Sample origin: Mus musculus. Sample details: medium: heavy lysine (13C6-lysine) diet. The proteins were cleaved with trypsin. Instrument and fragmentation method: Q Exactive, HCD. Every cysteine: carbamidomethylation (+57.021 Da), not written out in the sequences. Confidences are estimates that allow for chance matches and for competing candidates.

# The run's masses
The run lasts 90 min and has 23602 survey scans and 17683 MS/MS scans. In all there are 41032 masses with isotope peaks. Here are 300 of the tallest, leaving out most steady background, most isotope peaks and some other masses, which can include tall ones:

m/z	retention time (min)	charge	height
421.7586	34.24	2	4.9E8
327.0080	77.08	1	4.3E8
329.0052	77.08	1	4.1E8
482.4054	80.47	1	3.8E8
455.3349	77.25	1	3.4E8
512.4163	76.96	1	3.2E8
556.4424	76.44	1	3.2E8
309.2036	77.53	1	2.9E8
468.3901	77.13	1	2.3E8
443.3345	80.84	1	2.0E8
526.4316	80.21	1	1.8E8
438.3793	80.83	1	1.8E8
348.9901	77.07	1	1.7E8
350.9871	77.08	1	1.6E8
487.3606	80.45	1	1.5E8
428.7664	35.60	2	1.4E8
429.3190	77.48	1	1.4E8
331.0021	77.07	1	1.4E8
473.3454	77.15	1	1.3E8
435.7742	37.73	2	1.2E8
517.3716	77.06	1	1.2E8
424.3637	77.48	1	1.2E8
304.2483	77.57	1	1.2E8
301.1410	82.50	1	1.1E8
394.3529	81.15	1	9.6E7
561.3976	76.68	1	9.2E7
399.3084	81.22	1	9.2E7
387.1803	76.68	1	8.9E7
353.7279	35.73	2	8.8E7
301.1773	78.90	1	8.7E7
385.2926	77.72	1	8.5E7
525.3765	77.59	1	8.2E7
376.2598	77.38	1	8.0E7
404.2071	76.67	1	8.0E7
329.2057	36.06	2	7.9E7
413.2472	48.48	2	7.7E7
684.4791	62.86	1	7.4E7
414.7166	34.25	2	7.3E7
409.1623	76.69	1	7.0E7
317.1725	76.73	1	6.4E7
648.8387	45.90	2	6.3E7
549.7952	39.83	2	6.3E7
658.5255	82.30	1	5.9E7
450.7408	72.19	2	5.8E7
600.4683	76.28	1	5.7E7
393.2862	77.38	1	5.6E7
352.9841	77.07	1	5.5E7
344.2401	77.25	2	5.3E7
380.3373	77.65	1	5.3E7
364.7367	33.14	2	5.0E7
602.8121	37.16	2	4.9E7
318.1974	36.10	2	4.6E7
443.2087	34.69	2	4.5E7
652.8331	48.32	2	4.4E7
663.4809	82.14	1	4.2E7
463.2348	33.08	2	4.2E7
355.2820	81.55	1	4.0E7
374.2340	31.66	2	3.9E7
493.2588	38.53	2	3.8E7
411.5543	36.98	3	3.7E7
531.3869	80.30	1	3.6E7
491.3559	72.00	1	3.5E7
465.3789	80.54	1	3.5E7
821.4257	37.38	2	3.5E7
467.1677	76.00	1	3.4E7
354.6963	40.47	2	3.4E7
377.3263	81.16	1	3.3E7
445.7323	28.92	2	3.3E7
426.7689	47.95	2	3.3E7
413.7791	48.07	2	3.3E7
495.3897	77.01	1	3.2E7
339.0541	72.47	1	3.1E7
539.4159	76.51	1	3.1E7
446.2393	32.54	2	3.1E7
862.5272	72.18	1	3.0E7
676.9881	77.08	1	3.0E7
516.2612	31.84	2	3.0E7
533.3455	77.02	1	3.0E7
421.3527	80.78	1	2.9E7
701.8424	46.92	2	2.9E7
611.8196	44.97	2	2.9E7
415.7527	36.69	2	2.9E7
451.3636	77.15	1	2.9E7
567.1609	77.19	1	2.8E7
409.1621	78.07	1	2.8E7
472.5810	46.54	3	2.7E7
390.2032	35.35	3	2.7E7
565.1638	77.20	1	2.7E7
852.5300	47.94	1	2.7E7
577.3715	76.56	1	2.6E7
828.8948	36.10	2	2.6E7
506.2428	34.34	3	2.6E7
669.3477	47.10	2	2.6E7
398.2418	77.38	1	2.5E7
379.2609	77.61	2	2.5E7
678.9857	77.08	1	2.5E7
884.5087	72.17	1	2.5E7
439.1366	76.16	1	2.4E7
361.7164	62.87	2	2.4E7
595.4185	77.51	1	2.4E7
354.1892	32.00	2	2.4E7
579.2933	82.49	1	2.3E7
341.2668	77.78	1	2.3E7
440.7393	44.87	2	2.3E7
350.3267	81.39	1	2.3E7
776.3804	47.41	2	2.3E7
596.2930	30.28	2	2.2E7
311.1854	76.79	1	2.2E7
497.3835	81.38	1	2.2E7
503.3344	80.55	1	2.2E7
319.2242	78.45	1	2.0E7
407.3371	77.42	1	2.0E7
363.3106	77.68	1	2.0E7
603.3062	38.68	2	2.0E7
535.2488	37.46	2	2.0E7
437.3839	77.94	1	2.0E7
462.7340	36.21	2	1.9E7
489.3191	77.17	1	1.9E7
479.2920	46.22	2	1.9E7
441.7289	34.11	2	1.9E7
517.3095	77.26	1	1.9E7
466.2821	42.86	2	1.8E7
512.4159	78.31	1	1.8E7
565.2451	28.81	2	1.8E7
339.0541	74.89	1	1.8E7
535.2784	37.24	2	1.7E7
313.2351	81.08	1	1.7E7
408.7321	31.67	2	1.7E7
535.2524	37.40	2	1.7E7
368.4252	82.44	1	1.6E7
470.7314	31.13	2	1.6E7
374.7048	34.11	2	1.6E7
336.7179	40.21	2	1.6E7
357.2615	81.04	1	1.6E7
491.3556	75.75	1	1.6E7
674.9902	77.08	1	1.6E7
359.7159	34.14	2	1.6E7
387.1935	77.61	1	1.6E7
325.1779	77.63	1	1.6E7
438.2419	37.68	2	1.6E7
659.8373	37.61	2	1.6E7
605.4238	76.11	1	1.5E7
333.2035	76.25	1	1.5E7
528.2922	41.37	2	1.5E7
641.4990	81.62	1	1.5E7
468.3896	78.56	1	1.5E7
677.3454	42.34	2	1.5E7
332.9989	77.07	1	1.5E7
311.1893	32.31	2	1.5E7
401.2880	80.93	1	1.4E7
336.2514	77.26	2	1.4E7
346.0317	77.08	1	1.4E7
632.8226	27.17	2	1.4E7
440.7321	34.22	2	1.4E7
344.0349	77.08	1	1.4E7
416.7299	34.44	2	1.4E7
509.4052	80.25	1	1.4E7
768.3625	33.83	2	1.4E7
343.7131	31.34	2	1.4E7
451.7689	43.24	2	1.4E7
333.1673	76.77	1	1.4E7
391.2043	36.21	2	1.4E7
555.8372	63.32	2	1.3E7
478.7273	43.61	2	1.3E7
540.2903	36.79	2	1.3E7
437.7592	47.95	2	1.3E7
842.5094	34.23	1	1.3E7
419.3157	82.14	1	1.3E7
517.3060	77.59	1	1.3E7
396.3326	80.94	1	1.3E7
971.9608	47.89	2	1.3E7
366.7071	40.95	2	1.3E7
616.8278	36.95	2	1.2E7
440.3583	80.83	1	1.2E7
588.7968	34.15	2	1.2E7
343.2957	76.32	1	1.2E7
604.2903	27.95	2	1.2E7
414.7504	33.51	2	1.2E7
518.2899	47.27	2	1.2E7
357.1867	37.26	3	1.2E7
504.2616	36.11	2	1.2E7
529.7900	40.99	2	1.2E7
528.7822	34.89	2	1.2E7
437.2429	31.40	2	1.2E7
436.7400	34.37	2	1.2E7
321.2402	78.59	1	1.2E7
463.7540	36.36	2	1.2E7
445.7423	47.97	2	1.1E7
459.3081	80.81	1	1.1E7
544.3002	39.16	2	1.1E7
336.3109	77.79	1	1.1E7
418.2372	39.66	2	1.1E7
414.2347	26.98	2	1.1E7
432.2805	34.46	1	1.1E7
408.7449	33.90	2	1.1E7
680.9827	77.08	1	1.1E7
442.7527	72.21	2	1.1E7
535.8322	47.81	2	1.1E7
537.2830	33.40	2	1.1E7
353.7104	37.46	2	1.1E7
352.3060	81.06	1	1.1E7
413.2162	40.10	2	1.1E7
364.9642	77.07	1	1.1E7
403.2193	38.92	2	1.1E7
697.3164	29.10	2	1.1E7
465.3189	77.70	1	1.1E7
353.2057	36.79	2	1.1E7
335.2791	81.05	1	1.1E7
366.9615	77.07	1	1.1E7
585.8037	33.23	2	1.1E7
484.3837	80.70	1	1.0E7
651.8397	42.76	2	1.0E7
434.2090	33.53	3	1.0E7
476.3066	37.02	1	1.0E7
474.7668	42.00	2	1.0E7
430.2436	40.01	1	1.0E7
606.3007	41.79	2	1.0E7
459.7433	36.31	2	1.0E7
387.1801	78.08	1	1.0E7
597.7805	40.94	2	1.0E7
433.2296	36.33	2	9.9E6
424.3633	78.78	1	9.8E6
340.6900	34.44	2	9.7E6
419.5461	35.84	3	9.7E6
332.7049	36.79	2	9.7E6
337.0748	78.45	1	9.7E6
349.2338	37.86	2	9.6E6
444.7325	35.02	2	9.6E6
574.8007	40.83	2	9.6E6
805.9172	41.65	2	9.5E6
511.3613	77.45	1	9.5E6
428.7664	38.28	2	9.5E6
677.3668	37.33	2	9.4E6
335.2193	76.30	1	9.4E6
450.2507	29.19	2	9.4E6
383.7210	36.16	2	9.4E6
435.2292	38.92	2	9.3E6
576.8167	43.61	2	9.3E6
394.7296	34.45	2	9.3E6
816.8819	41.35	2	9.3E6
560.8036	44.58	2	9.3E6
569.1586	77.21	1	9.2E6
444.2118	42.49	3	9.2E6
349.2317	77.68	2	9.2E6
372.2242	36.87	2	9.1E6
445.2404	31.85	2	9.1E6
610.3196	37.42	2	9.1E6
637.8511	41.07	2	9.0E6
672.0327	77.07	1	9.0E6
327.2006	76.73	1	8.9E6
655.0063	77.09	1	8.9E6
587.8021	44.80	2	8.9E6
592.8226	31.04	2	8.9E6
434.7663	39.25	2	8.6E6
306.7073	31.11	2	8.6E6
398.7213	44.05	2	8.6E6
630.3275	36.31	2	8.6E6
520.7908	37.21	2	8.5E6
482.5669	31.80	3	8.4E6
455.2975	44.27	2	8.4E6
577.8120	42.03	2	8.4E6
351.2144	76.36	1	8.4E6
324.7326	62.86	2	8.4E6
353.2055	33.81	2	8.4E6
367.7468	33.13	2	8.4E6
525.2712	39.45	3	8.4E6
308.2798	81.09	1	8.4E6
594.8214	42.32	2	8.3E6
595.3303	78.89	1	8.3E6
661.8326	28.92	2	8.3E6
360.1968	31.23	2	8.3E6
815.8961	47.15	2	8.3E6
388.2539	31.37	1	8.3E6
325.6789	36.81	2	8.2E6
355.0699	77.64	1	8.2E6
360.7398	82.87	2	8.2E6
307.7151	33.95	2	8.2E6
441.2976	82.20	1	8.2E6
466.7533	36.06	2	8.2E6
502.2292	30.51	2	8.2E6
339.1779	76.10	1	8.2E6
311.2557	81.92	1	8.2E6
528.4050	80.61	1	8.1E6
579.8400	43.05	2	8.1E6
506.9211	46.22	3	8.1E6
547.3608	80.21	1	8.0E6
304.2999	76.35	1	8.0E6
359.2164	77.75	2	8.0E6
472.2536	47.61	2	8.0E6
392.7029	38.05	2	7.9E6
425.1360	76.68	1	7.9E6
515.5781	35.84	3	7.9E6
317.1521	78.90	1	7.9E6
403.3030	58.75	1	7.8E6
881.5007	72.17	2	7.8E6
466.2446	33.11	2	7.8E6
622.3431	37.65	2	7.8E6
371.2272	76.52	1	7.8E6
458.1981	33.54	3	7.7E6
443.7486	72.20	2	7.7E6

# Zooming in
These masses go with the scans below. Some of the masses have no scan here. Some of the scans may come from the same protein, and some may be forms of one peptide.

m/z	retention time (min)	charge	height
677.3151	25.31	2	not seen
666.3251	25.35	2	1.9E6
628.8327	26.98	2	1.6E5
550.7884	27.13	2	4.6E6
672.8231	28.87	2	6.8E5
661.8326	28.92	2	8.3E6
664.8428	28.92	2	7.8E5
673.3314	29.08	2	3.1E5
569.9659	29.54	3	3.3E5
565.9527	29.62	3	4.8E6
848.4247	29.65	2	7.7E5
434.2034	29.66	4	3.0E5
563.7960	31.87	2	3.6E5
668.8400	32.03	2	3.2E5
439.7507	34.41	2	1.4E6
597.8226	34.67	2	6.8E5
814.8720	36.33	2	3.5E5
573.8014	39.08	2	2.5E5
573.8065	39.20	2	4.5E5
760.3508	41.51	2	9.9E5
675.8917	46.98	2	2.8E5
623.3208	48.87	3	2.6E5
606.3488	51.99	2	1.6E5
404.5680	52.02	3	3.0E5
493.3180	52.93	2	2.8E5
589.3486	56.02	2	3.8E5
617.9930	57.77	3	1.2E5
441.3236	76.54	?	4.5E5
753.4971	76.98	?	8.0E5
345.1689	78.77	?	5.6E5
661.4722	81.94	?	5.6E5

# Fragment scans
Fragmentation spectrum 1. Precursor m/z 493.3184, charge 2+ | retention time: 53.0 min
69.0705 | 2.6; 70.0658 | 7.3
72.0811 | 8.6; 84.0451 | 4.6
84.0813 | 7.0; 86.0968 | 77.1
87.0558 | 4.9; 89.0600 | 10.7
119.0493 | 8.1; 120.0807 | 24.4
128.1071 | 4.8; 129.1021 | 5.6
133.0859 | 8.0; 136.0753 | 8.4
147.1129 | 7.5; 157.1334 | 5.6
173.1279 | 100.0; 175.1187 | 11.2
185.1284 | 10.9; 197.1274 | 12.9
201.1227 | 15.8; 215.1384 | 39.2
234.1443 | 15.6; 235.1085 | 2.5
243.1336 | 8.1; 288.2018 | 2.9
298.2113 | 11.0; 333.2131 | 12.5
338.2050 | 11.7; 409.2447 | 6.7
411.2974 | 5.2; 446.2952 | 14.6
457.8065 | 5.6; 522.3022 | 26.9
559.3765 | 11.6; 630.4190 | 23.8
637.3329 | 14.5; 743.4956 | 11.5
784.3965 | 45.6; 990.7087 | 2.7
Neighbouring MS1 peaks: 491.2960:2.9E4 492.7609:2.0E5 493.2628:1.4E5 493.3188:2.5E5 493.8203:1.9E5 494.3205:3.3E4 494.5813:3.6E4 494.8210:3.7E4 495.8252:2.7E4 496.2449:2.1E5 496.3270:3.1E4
Ranked matches:
1. EIIALLVSK	0.99
Source protein: Calcium-dependent secretion activator 2 (Cadps2, Q8BYR5)
Fragment ions: y1 147.1129, y2 234.1443, y3 333.2131, y4 446.2952, y5 559.3765, y6 630.4190, y7 743.4956, b2 243.1336, y1-H2O 129.1021, b3-H2O 338.2050, b4-H2O 409.2447, a2 215.1384, int. IA-CO 157.1334, int. IA 185.1284, int. IIA 298.2113, int. IIAL 411.2974, immonium V 72.0811, immonium E-H2O 84.0451, immonium K-NH3 84.0813, immonium L/I 86.0968

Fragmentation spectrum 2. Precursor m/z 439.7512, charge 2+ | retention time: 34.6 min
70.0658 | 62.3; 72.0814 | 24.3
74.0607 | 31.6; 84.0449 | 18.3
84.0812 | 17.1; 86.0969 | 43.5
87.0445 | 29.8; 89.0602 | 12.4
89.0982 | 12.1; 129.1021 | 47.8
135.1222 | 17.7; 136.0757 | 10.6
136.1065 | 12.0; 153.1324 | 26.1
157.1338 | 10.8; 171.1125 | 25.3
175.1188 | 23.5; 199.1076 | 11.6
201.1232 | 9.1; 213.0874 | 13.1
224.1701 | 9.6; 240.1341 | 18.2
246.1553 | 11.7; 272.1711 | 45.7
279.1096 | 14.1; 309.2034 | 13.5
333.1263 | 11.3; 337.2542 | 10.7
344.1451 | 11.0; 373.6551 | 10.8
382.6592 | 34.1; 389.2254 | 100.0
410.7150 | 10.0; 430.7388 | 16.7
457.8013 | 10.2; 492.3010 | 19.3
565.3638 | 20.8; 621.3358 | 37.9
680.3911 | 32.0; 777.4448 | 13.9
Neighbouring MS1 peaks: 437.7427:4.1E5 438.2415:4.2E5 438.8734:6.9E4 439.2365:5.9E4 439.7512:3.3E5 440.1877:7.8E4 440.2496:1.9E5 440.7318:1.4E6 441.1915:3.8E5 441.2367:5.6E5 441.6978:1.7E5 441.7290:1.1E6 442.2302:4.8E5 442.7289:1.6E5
Ranked matches:
1. TPDIDLAK[Label:13C(6)]	0.99
Source protein: Neural cell adhesion molecule 1 (Ncam1, P13595)
Fragment ions: y1 153.1324, y2 224.1701, y3 337.2542, y5 565.3638, y6 680.3911, y7 777.4448, y7 2+ 389.2254, b2 199.1076, y1-H2O 135.1222, y1-NH3 136.1065, a1 74.0607, a2 171.1125, int. PD 213.0874, int. DID 344.1451, immonium P 70.0658, immonium L/I 86.0969

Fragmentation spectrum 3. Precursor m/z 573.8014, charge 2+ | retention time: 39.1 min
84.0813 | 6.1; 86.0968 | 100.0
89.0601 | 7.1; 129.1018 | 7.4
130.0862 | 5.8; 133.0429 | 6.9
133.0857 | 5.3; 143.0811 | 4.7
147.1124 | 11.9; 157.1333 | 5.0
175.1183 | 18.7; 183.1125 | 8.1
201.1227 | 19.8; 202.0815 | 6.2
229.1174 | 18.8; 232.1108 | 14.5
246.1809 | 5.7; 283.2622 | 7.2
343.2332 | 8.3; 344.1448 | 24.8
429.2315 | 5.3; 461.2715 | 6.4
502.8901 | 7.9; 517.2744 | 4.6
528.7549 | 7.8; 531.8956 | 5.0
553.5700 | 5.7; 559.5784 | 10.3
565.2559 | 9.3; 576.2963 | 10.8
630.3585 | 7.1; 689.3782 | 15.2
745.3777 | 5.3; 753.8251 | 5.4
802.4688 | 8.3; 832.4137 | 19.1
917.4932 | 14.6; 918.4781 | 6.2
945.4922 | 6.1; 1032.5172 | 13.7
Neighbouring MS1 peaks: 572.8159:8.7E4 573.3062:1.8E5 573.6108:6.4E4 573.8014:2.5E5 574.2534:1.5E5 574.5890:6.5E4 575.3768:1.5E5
Ranked matches:
1. IDDLIDNTVK with an M+1 precursor	0.90
Source protein: Calcium-dependent secretion activator 2 (Cadps2, Q8BYR5)
Fragment ions: y1 147.1124, y2 246.1809, y4 461.2715, y5 576.2963, y6 689.3782, y7 802.4688, y8 917.4932, y9 1032.5172, b2 229.1174, b3 344.1448, y1-H2O 129.1018, y1-NH3 130.0862, a2 201.1227, immonium K-NH3 84.0813, immonium L/I 86.0968

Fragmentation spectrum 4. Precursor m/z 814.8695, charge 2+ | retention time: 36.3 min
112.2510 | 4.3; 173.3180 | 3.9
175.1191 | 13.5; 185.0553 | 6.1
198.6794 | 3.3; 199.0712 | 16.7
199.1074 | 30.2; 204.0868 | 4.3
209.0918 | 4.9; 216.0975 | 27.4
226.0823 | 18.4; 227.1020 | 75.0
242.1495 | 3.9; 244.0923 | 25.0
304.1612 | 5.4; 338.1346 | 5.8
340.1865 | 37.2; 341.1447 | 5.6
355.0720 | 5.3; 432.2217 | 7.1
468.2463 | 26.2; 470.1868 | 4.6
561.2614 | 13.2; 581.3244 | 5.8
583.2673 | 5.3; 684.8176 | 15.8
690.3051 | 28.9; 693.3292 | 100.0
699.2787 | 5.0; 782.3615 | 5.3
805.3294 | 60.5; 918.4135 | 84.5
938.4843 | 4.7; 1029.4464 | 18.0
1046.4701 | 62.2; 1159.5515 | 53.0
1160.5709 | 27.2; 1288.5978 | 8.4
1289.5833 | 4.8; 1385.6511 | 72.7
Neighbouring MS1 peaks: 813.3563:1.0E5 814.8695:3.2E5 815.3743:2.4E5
Ranked matches:
1. NEPELQLDEEQER	0.99
Source protein: Calcium-dependent secretion activator 2 (Cadps2, Q8BYR5)
Fragment ions: y1 175.1191, y2 304.1612, y3 432.2217, y4 561.2614, y5 690.3051, y6 805.3294, y7 918.4135, y8 1046.4701, y9 1159.5515, y10 1288.5978, y11 1385.6511, y11 2+ 693.3292, b2 244.0923, b3 341.1447, b4 470.1868, b5 583.2673, y8-NH3 1029.4464, y11-NH3 2+ 684.8176, b2-H2O 226.0823, a2 216.0975, int. EP-CO 199.1074, int. EP-H2O 209.0918, int. EP 227.1020, int. LQ 242.1495, int. PEL 340.1865, int. PELQ 468.2463, int. PELQL 581.3244

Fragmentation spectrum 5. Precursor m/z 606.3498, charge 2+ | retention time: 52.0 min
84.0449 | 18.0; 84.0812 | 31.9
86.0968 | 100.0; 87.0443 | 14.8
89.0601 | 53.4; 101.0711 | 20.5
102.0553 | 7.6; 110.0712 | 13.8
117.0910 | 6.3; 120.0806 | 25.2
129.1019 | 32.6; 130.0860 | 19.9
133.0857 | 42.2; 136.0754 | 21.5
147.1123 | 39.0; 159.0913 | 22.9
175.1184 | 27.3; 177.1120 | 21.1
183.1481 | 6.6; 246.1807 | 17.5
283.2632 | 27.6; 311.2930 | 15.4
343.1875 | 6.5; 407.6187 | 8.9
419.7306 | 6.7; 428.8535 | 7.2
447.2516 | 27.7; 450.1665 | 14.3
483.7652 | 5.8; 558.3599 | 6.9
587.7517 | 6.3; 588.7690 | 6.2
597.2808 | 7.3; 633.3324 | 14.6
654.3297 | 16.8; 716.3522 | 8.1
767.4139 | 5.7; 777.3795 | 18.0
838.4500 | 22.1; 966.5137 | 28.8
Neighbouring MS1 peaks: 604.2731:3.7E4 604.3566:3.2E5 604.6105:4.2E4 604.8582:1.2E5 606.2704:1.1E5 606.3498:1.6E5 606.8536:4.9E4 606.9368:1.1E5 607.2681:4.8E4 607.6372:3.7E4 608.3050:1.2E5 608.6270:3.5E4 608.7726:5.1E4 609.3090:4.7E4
Ranked matches:
1. WRPVDLAQVK	0.99
Source protein: Neural cell adhesion molecule L1 (L1cam, P11627)
Fragment ions: y1 147.1123, y2 246.1807, y5 558.3599, b2 343.1875, b5 654.3297, b6 767.4139, b7 838.4500, b7 2+ 419.7306, b8 966.5137, b8 2+ 483.7652, y1-H2O 129.1019, y1-NH3 130.0860, immonium Q-NH3 84.0449, immonium K-NH3 84.0812, immonium L/I 86.0968, immonium Q 101.0711, immonium W 159.0913

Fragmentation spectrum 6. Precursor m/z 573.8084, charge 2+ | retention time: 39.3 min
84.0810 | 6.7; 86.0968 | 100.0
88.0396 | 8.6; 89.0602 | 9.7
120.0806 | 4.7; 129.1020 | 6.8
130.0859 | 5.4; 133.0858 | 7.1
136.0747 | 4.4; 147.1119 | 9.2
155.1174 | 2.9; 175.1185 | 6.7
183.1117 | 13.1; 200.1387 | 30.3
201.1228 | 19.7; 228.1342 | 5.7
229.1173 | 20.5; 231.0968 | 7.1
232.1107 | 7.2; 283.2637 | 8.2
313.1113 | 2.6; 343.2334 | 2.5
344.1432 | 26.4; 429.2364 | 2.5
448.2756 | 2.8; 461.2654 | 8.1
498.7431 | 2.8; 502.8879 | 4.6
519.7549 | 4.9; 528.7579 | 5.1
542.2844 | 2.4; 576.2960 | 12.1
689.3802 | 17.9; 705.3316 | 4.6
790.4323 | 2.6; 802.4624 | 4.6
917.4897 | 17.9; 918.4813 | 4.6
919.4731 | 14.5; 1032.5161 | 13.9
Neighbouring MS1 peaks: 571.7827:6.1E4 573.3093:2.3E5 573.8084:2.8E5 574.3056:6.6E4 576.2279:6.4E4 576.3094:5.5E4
Ranked matches:
1. IDDLIDNTVK with an M+1 precursor	0.99
Source protein: Calcium-dependent secretion activator 2 (Cadps2, Q8BYR5)
Fragment ions: y1 147.1119, y4 461.2654, y5 576.2960, y6 689.3802, y7 802.4624, y8 917.4897, y9 1032.5161, b2 229.1173, b3 344.1432, y1-H2O 129.1020, y1-NH3 130.0859, a2 201.1228, immonium K-NH3 84.0810, immonium L/I 86.0968, immonium D 88.0396

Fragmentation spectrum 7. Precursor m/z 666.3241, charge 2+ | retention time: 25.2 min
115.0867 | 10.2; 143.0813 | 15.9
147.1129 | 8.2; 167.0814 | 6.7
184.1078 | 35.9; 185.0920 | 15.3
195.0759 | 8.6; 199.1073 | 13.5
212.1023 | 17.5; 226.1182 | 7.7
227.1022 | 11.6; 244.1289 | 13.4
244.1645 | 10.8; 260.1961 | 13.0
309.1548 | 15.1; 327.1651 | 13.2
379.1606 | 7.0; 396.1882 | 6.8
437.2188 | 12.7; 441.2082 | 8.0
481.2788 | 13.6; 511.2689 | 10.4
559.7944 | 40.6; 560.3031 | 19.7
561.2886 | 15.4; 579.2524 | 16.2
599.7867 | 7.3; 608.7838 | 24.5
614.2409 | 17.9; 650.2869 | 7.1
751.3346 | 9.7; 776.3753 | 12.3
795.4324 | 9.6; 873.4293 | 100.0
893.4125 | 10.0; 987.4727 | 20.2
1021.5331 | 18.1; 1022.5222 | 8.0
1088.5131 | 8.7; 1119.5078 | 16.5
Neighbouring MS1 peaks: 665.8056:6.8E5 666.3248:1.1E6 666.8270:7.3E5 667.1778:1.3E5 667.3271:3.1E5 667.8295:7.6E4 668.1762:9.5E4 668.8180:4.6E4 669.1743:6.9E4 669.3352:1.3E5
Ranked matches:
1. AATTNPSQGEDLK	0.99
Source protein: Neural cell adhesion molecule 1 (Ncam1, P13595)
Fragment ions: y1 147.1129, y2 260.1961, y5 561.2886, y7 776.3753, y8 873.4293, y8 2+ 437.2188, y9 987.4727, y10 1088.5131, b2 143.0813, b3 244.1289, b3-H2O 226.1182, b4-H2O 327.1651, b5-H2O 441.2082, a2 115.0867, int. PS-H2O 167.0814, int. NP-CO 184.1078, int. PS 185.0920, int. NP 212.1023, int. PSQGED 614.2409

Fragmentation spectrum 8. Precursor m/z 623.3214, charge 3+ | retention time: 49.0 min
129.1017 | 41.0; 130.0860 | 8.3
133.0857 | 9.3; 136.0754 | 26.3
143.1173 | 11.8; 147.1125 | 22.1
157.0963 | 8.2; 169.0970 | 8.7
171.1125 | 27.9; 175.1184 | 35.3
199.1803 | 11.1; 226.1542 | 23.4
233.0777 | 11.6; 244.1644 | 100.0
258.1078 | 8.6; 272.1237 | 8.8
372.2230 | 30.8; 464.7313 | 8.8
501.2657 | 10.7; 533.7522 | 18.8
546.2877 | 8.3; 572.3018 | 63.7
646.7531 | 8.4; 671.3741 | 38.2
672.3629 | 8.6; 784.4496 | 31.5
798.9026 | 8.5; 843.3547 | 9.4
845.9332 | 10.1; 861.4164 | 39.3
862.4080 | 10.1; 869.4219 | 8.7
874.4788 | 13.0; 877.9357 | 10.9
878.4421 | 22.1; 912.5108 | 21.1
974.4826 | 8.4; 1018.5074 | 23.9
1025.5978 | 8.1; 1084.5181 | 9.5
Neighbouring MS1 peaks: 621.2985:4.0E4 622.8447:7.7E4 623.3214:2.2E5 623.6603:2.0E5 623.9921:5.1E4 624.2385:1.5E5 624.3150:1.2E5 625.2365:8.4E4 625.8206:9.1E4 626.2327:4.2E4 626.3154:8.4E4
Ranked matches:
1. LGTAM[Oxidation]SHEIQLVAEGAPK	0.99
Source protein: Neural cell adhesion molecule L1 (L1cam, P11627)
Fragment ions: y1 147.1125, y2 244.1644, y4 372.2230, y5 501.2657, y6 572.3018, y7 671.3741, y8 784.4496, y9 912.5108, y10 1025.5978, y15 2+ 798.9026, y17 2+ 877.9357, b2 171.1125, b8 843.3547, b10 1084.5181, b17 2+ 861.4164, y1-H2O 129.1017, y1-NH3 130.0860, y2-H2O 226.1542, y17-CH4SO 2+ 845.9332, y17-NH3 2+ 869.4219, b10-H2O 2+ 533.7522, a2 143.1173, int. AP 169.0970, int. AEG 258.1078, y17 2+ iso1 878.4421

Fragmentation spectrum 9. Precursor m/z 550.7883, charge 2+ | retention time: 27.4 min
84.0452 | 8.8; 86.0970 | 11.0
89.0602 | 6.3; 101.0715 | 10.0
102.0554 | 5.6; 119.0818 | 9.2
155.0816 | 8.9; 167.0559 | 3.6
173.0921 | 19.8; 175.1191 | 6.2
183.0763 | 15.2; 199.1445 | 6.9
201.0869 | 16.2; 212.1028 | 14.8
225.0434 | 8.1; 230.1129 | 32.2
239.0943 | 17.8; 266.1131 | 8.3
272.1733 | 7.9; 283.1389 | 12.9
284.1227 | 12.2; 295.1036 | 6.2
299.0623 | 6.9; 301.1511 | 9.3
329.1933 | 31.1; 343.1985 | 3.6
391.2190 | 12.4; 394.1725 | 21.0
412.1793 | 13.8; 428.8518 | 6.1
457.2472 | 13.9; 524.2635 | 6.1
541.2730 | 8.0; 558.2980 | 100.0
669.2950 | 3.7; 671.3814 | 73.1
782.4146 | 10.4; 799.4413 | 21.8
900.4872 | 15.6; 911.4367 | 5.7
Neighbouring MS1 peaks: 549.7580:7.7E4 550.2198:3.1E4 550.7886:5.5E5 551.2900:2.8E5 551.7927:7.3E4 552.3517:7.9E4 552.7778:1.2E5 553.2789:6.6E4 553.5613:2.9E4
Ranked matches:
1. EATQITQGPR	0.99
Source protein: Neural cell adhesion molecule L1 (L1cam, P11627)
Fragment ions: y1 175.1191, y2 272.1733, y3 329.1933, y4 457.2472, y5 558.2980, y6 671.3814, y7 799.4413, y8 900.4872, b2 201.0869, y5-NH3 541.2730, y7-NH3 782.4146, y7-H2O 2+ 391.2190, b2-H2O 183.0763, b3-H2O 284.1227, b4-H2O 412.1793, a1 102.0554, a2 173.0921, int. GP 155.0816, int. TQ-H2O 212.1028, int. TQ 230.1129, int. QGP 283.1389, int. ATQ 301.1511, int. TQI 343.1985, immonium E-H2O 84.0452, immonium L/I 86.0970, immonium Q 101.0715

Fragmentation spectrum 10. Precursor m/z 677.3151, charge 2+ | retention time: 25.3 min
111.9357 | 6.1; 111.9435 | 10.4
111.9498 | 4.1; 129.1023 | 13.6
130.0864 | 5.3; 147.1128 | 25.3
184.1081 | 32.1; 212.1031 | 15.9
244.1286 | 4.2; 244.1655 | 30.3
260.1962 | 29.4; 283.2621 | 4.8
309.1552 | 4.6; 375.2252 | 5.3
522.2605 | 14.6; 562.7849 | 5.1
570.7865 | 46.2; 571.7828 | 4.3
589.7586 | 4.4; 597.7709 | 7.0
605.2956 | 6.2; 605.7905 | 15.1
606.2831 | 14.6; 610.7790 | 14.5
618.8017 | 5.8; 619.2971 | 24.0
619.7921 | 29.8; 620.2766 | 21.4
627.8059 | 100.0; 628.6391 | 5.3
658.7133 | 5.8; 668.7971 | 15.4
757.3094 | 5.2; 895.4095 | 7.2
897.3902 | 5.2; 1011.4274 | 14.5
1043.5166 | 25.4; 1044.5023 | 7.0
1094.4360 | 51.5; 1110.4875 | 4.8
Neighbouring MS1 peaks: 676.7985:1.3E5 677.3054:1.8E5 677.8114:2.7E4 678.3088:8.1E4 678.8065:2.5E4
Compared with scan 7, the neutral mass is about 21.98 Da heavier. Shared peaks include scan 7's b3, y1 and y2. Moved by the same mass: scan 7's y8 to 895.4095, y10 to 1110.4875.
Ranked matches:
1. AATTNPSQGEDLK plus a sodium ion in place of a proton (+21.982 Da), site not determined	0.90
Source protein: Neural cell adhesion molecule 1 (Ncam1, P13595)
Fragment ions: y1 147.1128, y2 260.1962, y3 375.2252, y8 895.4095, y10 1110.4875, y11 2+ 606.2831, b3 244.1286, b11 1094.4360, y1-H2O 129.1023, y1-NH3 130.0864, y11-NH3 2+ 597.7709, p-NH3 2+ 668.7971

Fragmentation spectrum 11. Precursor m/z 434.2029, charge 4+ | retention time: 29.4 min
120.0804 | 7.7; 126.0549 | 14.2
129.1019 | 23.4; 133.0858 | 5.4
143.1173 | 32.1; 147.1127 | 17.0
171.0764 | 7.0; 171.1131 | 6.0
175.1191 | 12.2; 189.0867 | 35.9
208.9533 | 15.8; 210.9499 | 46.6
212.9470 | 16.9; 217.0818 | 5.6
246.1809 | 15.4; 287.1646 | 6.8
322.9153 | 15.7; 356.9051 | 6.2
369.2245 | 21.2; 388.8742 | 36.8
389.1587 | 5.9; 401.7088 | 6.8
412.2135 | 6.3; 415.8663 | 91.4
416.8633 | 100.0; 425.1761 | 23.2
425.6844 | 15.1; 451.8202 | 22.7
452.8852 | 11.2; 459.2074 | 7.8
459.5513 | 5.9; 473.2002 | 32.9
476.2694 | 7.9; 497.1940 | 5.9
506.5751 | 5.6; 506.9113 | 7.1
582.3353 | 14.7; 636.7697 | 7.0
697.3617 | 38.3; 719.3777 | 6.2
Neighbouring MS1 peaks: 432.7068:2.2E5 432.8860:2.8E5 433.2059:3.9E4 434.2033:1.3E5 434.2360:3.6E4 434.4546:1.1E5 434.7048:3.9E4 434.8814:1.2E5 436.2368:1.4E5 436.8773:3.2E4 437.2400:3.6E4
Ranked matches:
1. SEPPESEAKPAPTEVK + a calcium ion in place of two protons (+37.947 Da) (site open)	0.40
2. something unlisted	0.60
Source protein: Neural cell adhesion molecule 1 (Ncam1, P13595), if the peptide is right
Fragment ions: y1 147.1127, y2 246.1809, y4 476.2694, y5 2+ 287.1646, y14 3+ 506.5751, b2 217.0818, b9 2+ 497.1940, y1-H2O 129.1019, a2 189.0867, y14 3+ iso1 506.9113

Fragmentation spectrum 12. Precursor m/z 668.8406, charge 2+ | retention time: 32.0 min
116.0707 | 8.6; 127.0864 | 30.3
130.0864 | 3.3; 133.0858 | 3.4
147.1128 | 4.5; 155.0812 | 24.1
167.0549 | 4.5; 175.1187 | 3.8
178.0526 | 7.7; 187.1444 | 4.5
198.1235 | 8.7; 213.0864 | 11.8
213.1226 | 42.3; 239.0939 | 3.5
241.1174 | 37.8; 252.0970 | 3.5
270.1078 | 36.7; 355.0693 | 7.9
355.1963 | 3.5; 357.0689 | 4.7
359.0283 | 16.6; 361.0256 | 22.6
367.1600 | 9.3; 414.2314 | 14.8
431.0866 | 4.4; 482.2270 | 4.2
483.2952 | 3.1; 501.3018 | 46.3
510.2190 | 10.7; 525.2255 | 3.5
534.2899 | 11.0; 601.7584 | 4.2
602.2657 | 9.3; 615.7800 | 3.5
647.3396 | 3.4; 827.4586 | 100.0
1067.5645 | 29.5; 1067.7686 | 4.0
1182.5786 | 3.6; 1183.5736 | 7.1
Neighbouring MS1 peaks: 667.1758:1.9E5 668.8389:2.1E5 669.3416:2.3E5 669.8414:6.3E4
Ranked matches:
1. GPDPE[Methyl]PTQPGTVK	0.90
Source protein: Neural cell adhesion molecule 1 (Ncam1, P13595)
Fragment ions: y1 147.1128, y5 501.3018, y8 827.4586, y8 2+ 414.2314, y10 1067.5645, y10 2+ 534.2899, b2 155.0812, b3 270.1078, b4 367.1600, b5 510.2190, y1-NH3 130.0864, y5-H2O 483.2952, b3-H2O 252.0970, a2 127.0864, a5 482.2270, int. PD 213.0864, int. PE[Methyl]-CO 213.1226, int. PE[Methyl] 241.1174, int. PGTV 355.1963

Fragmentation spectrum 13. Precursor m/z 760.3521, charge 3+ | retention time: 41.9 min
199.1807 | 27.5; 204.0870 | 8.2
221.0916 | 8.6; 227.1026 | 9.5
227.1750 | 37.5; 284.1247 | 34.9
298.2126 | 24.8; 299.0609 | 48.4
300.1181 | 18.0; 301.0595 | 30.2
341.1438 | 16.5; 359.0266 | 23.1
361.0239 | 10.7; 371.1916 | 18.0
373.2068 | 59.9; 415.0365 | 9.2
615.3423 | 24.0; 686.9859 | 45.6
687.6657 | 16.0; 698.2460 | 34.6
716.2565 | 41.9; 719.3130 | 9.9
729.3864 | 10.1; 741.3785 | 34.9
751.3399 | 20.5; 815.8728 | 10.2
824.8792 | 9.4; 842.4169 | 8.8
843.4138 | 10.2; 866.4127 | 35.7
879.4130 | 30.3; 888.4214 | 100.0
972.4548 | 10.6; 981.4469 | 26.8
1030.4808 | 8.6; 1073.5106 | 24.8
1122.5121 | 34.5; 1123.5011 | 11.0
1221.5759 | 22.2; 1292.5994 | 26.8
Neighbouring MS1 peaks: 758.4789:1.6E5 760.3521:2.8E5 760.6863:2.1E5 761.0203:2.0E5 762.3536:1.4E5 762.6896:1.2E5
Ranked matches:
1. YGPGEPSPVSETVVTPEAAPEK and a calcium ion in place of two protons (+37.947 Da), position not fixed by the fragments	0.40
2. something unlisted	0.60
Source protein: a variant or close relative of Neural cell adhesion molecule L1 (L1cam, P11627), if the peptide is right
Fragment ions: y3 373.2068, y7 741.3785, y7 2+ 371.1916, y8 842.4169, y17 2+ 888.4214, y19 2+ 981.4469, y20 3+ 686.9859, b2 221.0916, y17-H2O 2+ 879.4130, y19-H2O 2+ 972.4548, int. PGE 284.1247, int. GPGE 341.1438

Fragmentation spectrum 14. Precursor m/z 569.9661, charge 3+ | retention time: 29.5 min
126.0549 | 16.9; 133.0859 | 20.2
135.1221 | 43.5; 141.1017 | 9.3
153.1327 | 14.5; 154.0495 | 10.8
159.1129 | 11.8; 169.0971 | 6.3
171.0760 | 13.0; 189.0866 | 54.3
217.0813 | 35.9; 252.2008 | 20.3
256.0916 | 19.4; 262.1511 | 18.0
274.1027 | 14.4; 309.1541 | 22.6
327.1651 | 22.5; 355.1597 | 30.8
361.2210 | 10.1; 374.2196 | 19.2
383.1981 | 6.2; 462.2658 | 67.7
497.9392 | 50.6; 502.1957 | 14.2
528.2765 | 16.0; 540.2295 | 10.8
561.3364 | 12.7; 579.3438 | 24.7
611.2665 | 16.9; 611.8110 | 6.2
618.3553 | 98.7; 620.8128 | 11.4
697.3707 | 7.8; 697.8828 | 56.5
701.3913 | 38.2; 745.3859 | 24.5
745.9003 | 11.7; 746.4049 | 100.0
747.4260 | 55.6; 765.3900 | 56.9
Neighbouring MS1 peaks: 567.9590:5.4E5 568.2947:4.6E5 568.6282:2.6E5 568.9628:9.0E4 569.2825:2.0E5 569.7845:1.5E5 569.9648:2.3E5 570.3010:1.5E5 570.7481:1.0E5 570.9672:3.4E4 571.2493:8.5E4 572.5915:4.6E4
Ranked matches:
1. SEPPESEAK[Label:13C(6)]PAPTEVK[Label:13C(6)]	0.90
Source protein: Neural cell adhesion molecule 1 (Ncam1, P13595)
Fragment ions: y1 153.1327, y2 252.2008, y5 579.3438, y7 747.4260, y7 2+ 374.2196, y13 2+ 697.8828, y14 2+ 746.4049, y14 3+ 497.9392, b2 217.0813, b5 540.2295, y1-H2O 135.1221, y5-H2O 561.3364, a2 189.0866, int. PPESEA 611.2665

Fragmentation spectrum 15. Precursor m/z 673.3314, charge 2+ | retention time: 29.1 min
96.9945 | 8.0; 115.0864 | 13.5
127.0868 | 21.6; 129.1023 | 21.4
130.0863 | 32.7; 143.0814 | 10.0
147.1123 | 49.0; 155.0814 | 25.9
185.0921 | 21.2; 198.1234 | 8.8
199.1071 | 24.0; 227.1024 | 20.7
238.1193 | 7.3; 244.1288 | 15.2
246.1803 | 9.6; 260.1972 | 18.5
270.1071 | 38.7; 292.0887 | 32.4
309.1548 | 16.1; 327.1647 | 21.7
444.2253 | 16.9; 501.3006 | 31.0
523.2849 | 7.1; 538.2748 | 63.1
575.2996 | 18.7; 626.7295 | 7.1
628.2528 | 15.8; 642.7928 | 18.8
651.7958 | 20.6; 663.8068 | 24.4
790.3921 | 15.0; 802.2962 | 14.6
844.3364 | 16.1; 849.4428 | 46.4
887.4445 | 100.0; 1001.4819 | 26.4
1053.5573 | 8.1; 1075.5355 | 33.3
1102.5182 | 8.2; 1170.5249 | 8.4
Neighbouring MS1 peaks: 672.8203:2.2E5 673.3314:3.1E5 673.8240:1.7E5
Compared with scan 7, the neutral mass is about 14.01 Da heavier. Recurring here: that scan's b2, b3, y1 and y2. Shifted by that mass, divided by the ion's charge: that scan's y5 to 575.2996, y7 to 790.3921, y8 to 887.4445, y8 2+ to 444.2253, y9 to 1001.4819.
Ranked matches:
1. AATTNPSQGE[Methyl]DLK	0.80
2. AATTNPSQGED[Methyl]LK	0.05
Source protein: Neural cell adhesion molecule 1 (Ncam1, P13595)
Fragment ions, assuming the first: y1 147.1123, y2 260.1972, y5 575.2996, y7 790.3921, y8 887.4445, y8 2+ 444.2253, y9 1001.4819, b2 143.0814, b3 244.1288, y1-H2O 129.1023, y1-NH3 130.0863, b4-H2O 327.1647, a2 115.0864, int. PSQGE[Methyl]D 628.2528

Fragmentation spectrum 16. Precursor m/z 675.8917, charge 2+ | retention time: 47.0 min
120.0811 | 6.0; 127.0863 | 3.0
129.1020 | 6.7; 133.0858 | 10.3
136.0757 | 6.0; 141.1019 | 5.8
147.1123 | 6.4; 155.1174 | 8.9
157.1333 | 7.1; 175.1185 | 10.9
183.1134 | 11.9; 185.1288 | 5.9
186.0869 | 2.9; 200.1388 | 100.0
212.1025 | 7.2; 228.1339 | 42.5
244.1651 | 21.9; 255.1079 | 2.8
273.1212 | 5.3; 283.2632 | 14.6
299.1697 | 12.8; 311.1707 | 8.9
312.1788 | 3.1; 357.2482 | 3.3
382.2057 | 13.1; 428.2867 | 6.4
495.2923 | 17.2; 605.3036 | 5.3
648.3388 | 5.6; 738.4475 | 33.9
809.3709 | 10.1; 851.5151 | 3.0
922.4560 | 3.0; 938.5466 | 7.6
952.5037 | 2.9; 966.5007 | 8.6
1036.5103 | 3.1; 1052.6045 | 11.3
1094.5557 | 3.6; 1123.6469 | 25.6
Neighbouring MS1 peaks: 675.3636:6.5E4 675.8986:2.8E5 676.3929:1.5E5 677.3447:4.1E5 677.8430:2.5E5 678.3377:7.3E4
Ranked matches:
1. NIANSLPNVALPK	0.99
Source protein: Calcium-dependent secretion activator 2 (Cadps2, Q8BYR5)
Fragment ions: y1 147.1123, y2 244.1651, y3 357.2482, y4 428.2867, y7 738.4475, y10 1052.6045, y11 1123.6469, b2 228.1339, b3 299.1697, y1-H2O 129.1020, a2 200.1388, int. IA-CO 157.1333, int. IA 185.1288, int. AN 186.0869, int. PN 212.1025, int. PNV 311.1707, int. PNVA 382.2057, int. PNVAL 495.2923

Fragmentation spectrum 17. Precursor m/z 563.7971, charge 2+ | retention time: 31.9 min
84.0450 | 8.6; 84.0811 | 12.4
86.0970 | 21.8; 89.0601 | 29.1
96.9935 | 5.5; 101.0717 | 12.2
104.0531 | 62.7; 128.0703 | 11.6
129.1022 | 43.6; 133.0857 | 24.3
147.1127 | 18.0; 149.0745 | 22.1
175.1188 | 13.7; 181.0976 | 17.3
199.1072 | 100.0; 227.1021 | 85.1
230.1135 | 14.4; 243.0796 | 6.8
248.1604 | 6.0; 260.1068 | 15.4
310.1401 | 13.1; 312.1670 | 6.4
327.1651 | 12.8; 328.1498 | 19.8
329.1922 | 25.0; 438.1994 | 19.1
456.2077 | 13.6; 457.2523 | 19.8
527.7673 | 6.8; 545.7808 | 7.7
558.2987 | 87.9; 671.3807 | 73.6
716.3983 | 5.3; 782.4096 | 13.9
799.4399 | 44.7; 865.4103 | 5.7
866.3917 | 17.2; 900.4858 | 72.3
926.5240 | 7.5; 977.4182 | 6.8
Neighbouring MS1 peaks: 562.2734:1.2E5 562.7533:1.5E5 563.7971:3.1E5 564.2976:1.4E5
Relative to scan 9, this peptide measures about 26.02 Da heavier. Shared peaks include scan 9's y1, y3, y4, y5, y6, y7 and y8. Shifted by that mass: that scan's b2 to 227.1021.
Ranked matches:
1. [Delta:H(2)C(2)]-EATQITQGPR	0.90
Source protein: Neural cell adhesion molecule L1 (L1cam, P11627)
Fragment ions: y1 175.1188, y3 329.1922, y4 457.2523, y5 558.2987, y6 671.3807, y7 799.4399, y8 900.4858, b2 227.1021, b3 328.1498, b4 456.2077, y3-NH3 312.1670, y7-NH3 782.4096, b3-H2O 310.1401, b4-H2O 438.1994, a1 128.0703, a2 199.1072, int. TQ 230.1135, immonium E-H2O 84.0450, immonium L/I 86.0970, immonium Q 101.0717

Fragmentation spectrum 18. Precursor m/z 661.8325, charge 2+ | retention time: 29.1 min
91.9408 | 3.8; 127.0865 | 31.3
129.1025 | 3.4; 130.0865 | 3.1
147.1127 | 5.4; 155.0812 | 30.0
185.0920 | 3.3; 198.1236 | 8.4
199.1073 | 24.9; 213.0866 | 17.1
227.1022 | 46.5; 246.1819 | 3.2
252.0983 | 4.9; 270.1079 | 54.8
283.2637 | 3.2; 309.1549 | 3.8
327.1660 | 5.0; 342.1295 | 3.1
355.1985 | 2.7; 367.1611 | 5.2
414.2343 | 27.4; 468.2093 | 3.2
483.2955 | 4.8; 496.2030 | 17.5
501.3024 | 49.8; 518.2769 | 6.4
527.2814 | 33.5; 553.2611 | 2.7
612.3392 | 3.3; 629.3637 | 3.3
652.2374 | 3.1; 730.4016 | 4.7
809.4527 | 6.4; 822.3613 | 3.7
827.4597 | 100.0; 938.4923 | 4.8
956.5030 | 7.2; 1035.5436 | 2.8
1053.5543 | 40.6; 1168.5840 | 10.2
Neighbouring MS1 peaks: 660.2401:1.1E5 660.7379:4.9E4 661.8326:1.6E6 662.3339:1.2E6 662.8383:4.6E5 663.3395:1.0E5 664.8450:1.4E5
Compared with scan 12, this peptide measures about 14.02 Da lighter. The peaks in common include that scan's b2, b3, b4, y1, y5, y8 and y8 2+. Moved by the same mass, divided by the ion's charge: scan 12's b5 to 496.2030, y10 to 1053.5543, y10 2+ to 527.2814.
Ranked matches:
1. GPDPEPTQPGTVK	0.99
Source protein: Neural cell adhesion molecule 1 (Ncam1, P13595)
Fragment ions: y1 147.1127, y2 246.1819, y5 501.3024, y6 629.3637, y7 730.4016, y8 827.4597, y8 2+ 414.2343, y9 956.5030, y10 1053.5543, y10 2+ 527.2814, y11 1168.5840, b2 155.0812, b3 270.1079, b4 367.1611, b5 496.2030, b8 822.3613, y1-H2O 129.1025, y1-NH3 130.0865, y5-H2O 483.2955, y6-NH3 612.3392, y8-H2O 809.4527, y9-H2O 938.4923, y10-H2O 1035.5436, y10-H2O 2+ 518.2769, b3-H2O 252.0983, a2 127.0865, a5 468.2093, int. PD-CO 185.0920, int. PT 199.1073, int. PD 213.0866, int. PE 227.1022, int. PTQ-H2O 309.1549, int. PTQ 327.1660, int. DPE 342.1295, int. PGTV 355.1985, int. PEPTQ 553.2611

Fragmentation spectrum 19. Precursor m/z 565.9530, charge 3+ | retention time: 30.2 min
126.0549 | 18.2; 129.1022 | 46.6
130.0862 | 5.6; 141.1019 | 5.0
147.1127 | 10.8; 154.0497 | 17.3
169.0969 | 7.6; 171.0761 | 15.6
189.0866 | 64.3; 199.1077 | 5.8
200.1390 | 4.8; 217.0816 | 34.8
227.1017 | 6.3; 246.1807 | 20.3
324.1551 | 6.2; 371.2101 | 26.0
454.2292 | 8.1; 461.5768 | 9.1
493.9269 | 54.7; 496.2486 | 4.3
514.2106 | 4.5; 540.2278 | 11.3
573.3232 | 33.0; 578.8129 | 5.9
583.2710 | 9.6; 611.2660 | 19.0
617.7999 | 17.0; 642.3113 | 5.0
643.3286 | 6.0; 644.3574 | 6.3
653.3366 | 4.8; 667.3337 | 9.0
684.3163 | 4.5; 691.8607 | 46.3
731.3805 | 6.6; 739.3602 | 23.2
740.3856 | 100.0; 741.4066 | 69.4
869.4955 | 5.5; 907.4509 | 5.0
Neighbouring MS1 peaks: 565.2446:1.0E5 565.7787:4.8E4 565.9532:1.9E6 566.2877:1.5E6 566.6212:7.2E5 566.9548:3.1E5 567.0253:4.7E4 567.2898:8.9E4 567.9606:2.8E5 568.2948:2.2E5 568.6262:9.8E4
Relative to scan 14, this peptide measures about 12.04 Da lighter. Recurring here: scan 14's b2 and b5. Moved by the same mass, divided by the ion's charge: that scan's y13 2+ to 691.8607, y14 2+ to 740.3856, y14 3+ to 493.9269.
Ranked matches:
1. SEPPESEAKPAPTEVK	0.99
Source protein: Neural cell adhesion molecule 1 (Ncam1, P13595)
Fragment ions: y1 147.1127, y2 246.1807, y5 573.3232, y6 644.3574, y7 741.4066, y7 2+ 371.2101, y11 2+ 578.8129, y12 2+ 643.3286, y13 2+ 691.8607, y13 3+ 461.5768, y14 2+ 740.3856, y14 3+ 493.9269, b2 217.0816, b5 540.2278, y1-H2O 129.1022, y1-NH3 130.0862, y14-H2O 2+ 731.3805, a2 189.0866, int. PA-CO 141.1019, int. PA 169.0969, int. PT 199.1077, int. AK 200.1390, int. EP 227.1017, int. EPP 324.1551, int. PESEA 514.2106, int. PPESEA 611.2660, int. PESEAK 642.3113

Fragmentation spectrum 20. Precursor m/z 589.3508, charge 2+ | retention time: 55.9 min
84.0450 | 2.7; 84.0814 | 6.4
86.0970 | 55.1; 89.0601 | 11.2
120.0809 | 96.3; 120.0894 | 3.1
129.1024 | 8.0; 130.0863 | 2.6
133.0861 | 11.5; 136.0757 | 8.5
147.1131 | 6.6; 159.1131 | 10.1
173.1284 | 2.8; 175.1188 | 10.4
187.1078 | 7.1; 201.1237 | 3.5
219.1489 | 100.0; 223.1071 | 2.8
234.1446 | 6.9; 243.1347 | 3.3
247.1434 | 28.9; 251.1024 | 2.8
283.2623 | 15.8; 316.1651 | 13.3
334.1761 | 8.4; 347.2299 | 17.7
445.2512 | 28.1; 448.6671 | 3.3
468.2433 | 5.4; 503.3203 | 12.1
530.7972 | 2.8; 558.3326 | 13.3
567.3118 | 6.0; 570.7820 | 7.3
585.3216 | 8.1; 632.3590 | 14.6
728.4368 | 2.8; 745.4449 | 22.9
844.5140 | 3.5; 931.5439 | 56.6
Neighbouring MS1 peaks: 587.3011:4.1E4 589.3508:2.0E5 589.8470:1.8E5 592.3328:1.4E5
Ranked matches:
1. FVSVLEGVLSK	0.90
Source protein: Calcium-dependent secretion activator 2 (Cadps2, Q8BYR5)
Fragment ions: y1 147.1131, y2 234.1446, y3 347.2299, y5 503.3203, y6 632.3590, y7 745.4449, y8 844.5140, y9 931.5439, b2 247.1434, b3 334.1761, y1-H2O 129.1024, y1-NH3 130.0863, b3-H2O 316.1651, a2 219.1489, int. VS-CO 159.1131, int. LS-CO 173.1284, int. VS 187.1078, int. LS 201.1237, int. LE 243.1347, immonium E-H2O 84.0450, immonium K-NH3 84.0814, immonium L/I 86.0970, immonium F 120.0809

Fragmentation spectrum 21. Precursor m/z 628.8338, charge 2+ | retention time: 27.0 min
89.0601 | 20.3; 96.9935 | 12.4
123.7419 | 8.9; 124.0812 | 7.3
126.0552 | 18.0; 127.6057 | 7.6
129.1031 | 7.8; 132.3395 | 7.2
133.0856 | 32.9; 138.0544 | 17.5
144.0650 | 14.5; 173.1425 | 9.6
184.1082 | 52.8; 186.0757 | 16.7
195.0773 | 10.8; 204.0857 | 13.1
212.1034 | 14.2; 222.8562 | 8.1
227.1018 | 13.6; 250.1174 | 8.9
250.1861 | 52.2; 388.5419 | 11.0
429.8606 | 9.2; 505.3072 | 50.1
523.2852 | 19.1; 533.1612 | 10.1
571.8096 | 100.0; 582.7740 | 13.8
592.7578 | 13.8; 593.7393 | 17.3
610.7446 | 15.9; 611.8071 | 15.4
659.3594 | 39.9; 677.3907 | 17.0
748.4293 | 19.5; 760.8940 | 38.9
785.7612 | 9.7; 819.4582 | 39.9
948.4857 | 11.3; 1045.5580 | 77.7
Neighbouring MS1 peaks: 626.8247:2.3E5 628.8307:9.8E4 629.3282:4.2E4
Ranked matches:
1. NPPEAATAPASPK[Label:13C(6)]	0.99
Source protein: Neural cell adhesion molecule 1 (Ncam1, P13595)
Fragment ions: y2 250.1861, y5 505.3072, y7 677.3907, y8 748.4293, y9 819.4582, y11 1045.5580, y11 2+ 523.2852, y12 2+ 571.8096, b2 212.1034, b2-NH3 195.0773, a2 184.1082, int. PE 227.1018

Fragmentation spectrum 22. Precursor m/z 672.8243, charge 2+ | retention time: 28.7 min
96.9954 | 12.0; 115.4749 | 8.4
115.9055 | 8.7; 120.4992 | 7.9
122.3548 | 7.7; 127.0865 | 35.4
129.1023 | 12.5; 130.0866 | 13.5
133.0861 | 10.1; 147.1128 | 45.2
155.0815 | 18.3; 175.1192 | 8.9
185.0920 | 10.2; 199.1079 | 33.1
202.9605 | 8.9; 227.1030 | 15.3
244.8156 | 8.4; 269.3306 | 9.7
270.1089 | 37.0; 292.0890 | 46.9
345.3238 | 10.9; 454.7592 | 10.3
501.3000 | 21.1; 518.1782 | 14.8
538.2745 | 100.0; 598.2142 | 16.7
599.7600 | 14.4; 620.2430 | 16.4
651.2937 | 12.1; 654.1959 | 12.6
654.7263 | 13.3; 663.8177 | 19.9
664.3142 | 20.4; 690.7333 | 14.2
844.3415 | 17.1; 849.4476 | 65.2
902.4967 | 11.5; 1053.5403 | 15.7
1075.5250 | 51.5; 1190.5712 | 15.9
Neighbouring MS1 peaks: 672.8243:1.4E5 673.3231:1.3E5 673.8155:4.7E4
Ranked matches:
1. GPDPEPTQPGTVK with a sodium ion in place of a proton (+21.982 Da) (unlocalised)	0.40
2. something unlisted	0.60
Source protein: Neural cell adhesion molecule 1 (Ncam1, P13595), if the peptide is right
Fragment ions: y1 147.1128, y5 501.3000, y10 1075.5250, y10 2+ 538.2745, y11 1190.5712, b2 155.0815, b3 270.1089, b5 518.1782, b8 844.3415, y1-H2O 129.1023, y1-NH3 130.0866, a2 127.0865, p-H2O 2+ 663.8177, p-NH3 2+ 664.3142, int. PT 199.1079

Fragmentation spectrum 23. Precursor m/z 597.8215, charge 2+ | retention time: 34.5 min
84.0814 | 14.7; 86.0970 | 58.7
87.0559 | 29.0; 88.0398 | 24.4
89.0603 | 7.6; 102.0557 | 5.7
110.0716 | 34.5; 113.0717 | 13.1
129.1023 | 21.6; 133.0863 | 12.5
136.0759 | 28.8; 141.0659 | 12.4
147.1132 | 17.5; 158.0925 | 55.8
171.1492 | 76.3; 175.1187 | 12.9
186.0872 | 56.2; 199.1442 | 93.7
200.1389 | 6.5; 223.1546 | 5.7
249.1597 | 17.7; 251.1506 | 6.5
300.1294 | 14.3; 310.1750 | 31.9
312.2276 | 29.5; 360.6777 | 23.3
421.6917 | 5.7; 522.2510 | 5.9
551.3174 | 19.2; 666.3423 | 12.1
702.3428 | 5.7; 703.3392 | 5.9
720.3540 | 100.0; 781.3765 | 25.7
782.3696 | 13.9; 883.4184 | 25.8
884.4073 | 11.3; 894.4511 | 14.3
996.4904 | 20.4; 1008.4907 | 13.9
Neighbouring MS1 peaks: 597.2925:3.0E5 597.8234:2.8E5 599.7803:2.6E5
Ranked matches:
1. VVLYPTSNSSK	0.99
Source protein: Calcium-dependent secretion activator 2 (Cadps2, Q8BYR5)
Fragment ions: y1 147.1132, y5 522.2510, y7 720.3540, y7 2+ 360.6777, y8 883.4184, y9 996.4904, b2 199.1442, b3 312.2276, y1-H2O 129.1023, y7-H2O 702.3428, y7-NH3 703.3392, a2 171.1492, immonium K-NH3 84.0814, immonium L/I 86.0970, immonium N 87.0559, immonium Y 136.0759

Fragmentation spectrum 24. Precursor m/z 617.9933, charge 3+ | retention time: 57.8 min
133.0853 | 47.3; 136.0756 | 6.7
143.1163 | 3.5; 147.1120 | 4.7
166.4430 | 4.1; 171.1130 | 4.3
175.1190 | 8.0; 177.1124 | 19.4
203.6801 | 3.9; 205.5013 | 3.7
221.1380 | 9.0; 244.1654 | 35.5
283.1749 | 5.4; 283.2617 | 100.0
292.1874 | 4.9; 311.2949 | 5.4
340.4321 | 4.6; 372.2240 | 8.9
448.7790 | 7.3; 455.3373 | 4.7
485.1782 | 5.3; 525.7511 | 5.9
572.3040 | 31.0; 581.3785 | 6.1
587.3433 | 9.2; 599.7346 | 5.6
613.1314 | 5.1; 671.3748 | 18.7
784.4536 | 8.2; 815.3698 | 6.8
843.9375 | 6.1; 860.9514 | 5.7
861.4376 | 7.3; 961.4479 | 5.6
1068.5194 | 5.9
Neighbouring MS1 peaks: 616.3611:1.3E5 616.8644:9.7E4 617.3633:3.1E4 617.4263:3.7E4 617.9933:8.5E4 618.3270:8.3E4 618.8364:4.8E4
Compared with scan 8, the neutral mass is about 15.98 Da lighter. The peaks in common include scan 8's b2, y1, y2, y4, y6, y7 and y8. Moved by the same mass: that scan's b10 to 1068.5194.
Ranked matches:
1. LGTAMSHEIQLVAEGAPK	0.90
Source protein: Neural cell adhesion molecule L1 (L1cam, P11627)
Fragment ions: y1 147.1120, y2 244.1654, y4 372.2240, y6 572.3040, y7 671.3748, y8 784.4536, b2 171.1130, b10 1068.5194, y17-H2O 2+ 860.9514, y17-NH3 2+ 861.4376, b10-H2O 2+ 525.7511, a2 143.1163, int. MSHE 485.1782

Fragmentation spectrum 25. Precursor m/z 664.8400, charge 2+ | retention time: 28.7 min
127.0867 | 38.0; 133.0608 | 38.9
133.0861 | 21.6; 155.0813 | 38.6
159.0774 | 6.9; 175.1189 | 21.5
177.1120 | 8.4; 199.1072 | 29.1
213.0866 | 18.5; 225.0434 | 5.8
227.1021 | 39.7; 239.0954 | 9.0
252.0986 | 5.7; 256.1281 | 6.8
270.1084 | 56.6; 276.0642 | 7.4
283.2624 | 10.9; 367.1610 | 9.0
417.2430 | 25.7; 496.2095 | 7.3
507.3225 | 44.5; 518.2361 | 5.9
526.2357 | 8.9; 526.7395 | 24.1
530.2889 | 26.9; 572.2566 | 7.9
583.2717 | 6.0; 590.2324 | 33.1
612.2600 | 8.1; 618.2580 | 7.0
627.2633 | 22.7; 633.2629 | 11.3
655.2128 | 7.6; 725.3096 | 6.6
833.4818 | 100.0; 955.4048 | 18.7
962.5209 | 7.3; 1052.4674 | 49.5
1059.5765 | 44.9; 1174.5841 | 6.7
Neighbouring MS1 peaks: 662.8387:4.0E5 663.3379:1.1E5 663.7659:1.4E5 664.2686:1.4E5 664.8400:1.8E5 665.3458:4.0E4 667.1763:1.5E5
Compared with scan 18, the neutral mass is about 6.02 Da heavier. The peaks in common include that scan's b2, b3 and b4. Moved by the same mass, divided by the ion's charge: scan 18's y5 to 507.3225, y8 to 833.4818, y8 2+ to 417.2430, y9 to 962.5209, y10 to 1059.5765.
Ranked matches:
1. GPDPEPTQPGTVK[Label:13C(6)]	0.85
2. something unlisted	0.15
Source protein: Neural cell adhesion molecule 1 (Ncam1, P13595)
Fragment ions: y5 507.3225, y8 833.4818, y8 2+ 417.2430, y9 962.5209, y10 1059.5765, y10 2+ 530.2889, b2 155.0813, b3 270.1084, b4 367.1610, b3-H2O 252.0986, a2 127.0867, int. GT 159.0774, int. PT 199.1072, int. PD 213.0866, int. PE 227.1021, int. PGT 256.1281

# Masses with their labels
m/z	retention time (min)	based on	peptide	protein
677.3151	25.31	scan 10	AATTNPSQGEDLK plus a sodium ion in place of a proton (+21.982 Da), site not determined	Ncam1
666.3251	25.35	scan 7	AATTNPSQGEDLK	Ncam1
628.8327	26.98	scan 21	NPPEAATAPASPK[Label:13C(6)]	Ncam1
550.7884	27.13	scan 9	EATQITQGPR	L1cam
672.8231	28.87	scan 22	GPDPEPTQPGTVK plus a sodium ion in place of a proton (+21.982 Da), site not determined (only a guess)	Ncam1, if the peptide is right
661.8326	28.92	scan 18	GPDPEPTQPGTVK	Ncam1
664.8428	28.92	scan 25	GPDPEPTQPGTVK[Label:13C(6)]	Ncam1
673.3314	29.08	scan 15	AATTNPSQGE[Methyl]DLK (site uncertain)	Ncam1
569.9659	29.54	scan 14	SEPPESEAK[Label:13C(6)]PAPTEVK[Label:13C(6)]	Ncam1
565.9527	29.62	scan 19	SEPPESEAKPAPTEVK	Ncam1
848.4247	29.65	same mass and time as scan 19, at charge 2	SEPPESEAKPAPTEVK	Ncam1
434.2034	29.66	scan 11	SEPPESEAKPAPTEVK with a calcium ion in place of two protons (+37.947 Da) (unlocalised) (only a guess)	Ncam1, if the peptide is right
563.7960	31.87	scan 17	[Delta:H(2)C(2)]-EATQITQGPR	L1cam
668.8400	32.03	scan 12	GPDPE[Methyl]PTQPGTVK	Ncam1
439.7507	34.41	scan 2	TPDIDLAK[Label:13C(6)]	Ncam1
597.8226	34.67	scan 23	VVLYPTSNSSK	Cadps2
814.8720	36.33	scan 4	NEPELQLDEEQER	Cadps2
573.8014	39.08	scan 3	IDDLIDNTVK with an M+1 precursor	Cadps2
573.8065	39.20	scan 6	IDDLIDNTVK with an M+1 precursor	Cadps2
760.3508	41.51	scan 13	YGPGEPSPVSETVVTPEAAPEK + a calcium ion in place of two protons (+37.947 Da) (site open) (only a guess)	a variant or close relative of L1cam, if the peptide is right
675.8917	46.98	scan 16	NIANSLPNVALPK	Cadps2
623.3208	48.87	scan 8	LGTAM[Oxidation]SHEIQLVAEGAPK	L1cam
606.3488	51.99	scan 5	WRPVDLAQVK	L1cam
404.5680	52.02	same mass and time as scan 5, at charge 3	WRPVDLAQVK	L1cam
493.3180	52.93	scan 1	EIIALLVSK	Cadps2
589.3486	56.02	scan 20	FVSVLEGVLSK	Cadps2
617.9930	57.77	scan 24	LGTAMSHEIQLVAEGAPK	L1cam
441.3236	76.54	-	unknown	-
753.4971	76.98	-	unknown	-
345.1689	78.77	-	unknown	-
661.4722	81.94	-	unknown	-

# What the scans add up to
- Scans 1, 3, 4, 6, 16, 20 and 23: 6 peptides of Calcium-dependent secretion activator 2 (Cadps2, Q8BYR5). These scans cover residues 72-84, 450-460, 965-977 and 1112-1141 of its 1297 residues.
- Scans 2, 7, 10, 12, 14, 15, 18, 19, 21 and 25: 5 peptides of Neural cell adhesion molecule 1 (Ncam1, P13595). These scans cover residues 982-1007, 1010-1022, 1030-1037 and 1084-1099 of its 1115 residues. Scans 11 and 22 may belong here too.
- Scans 5, 8, 9, 17 and 24: 3 peptides of Neural cell adhesion molecule L1 (L1cam, P11627). These scans cover residues 119-136, 515-524 and 832-841 of its 1260 residues. Scan 13 may belong here too.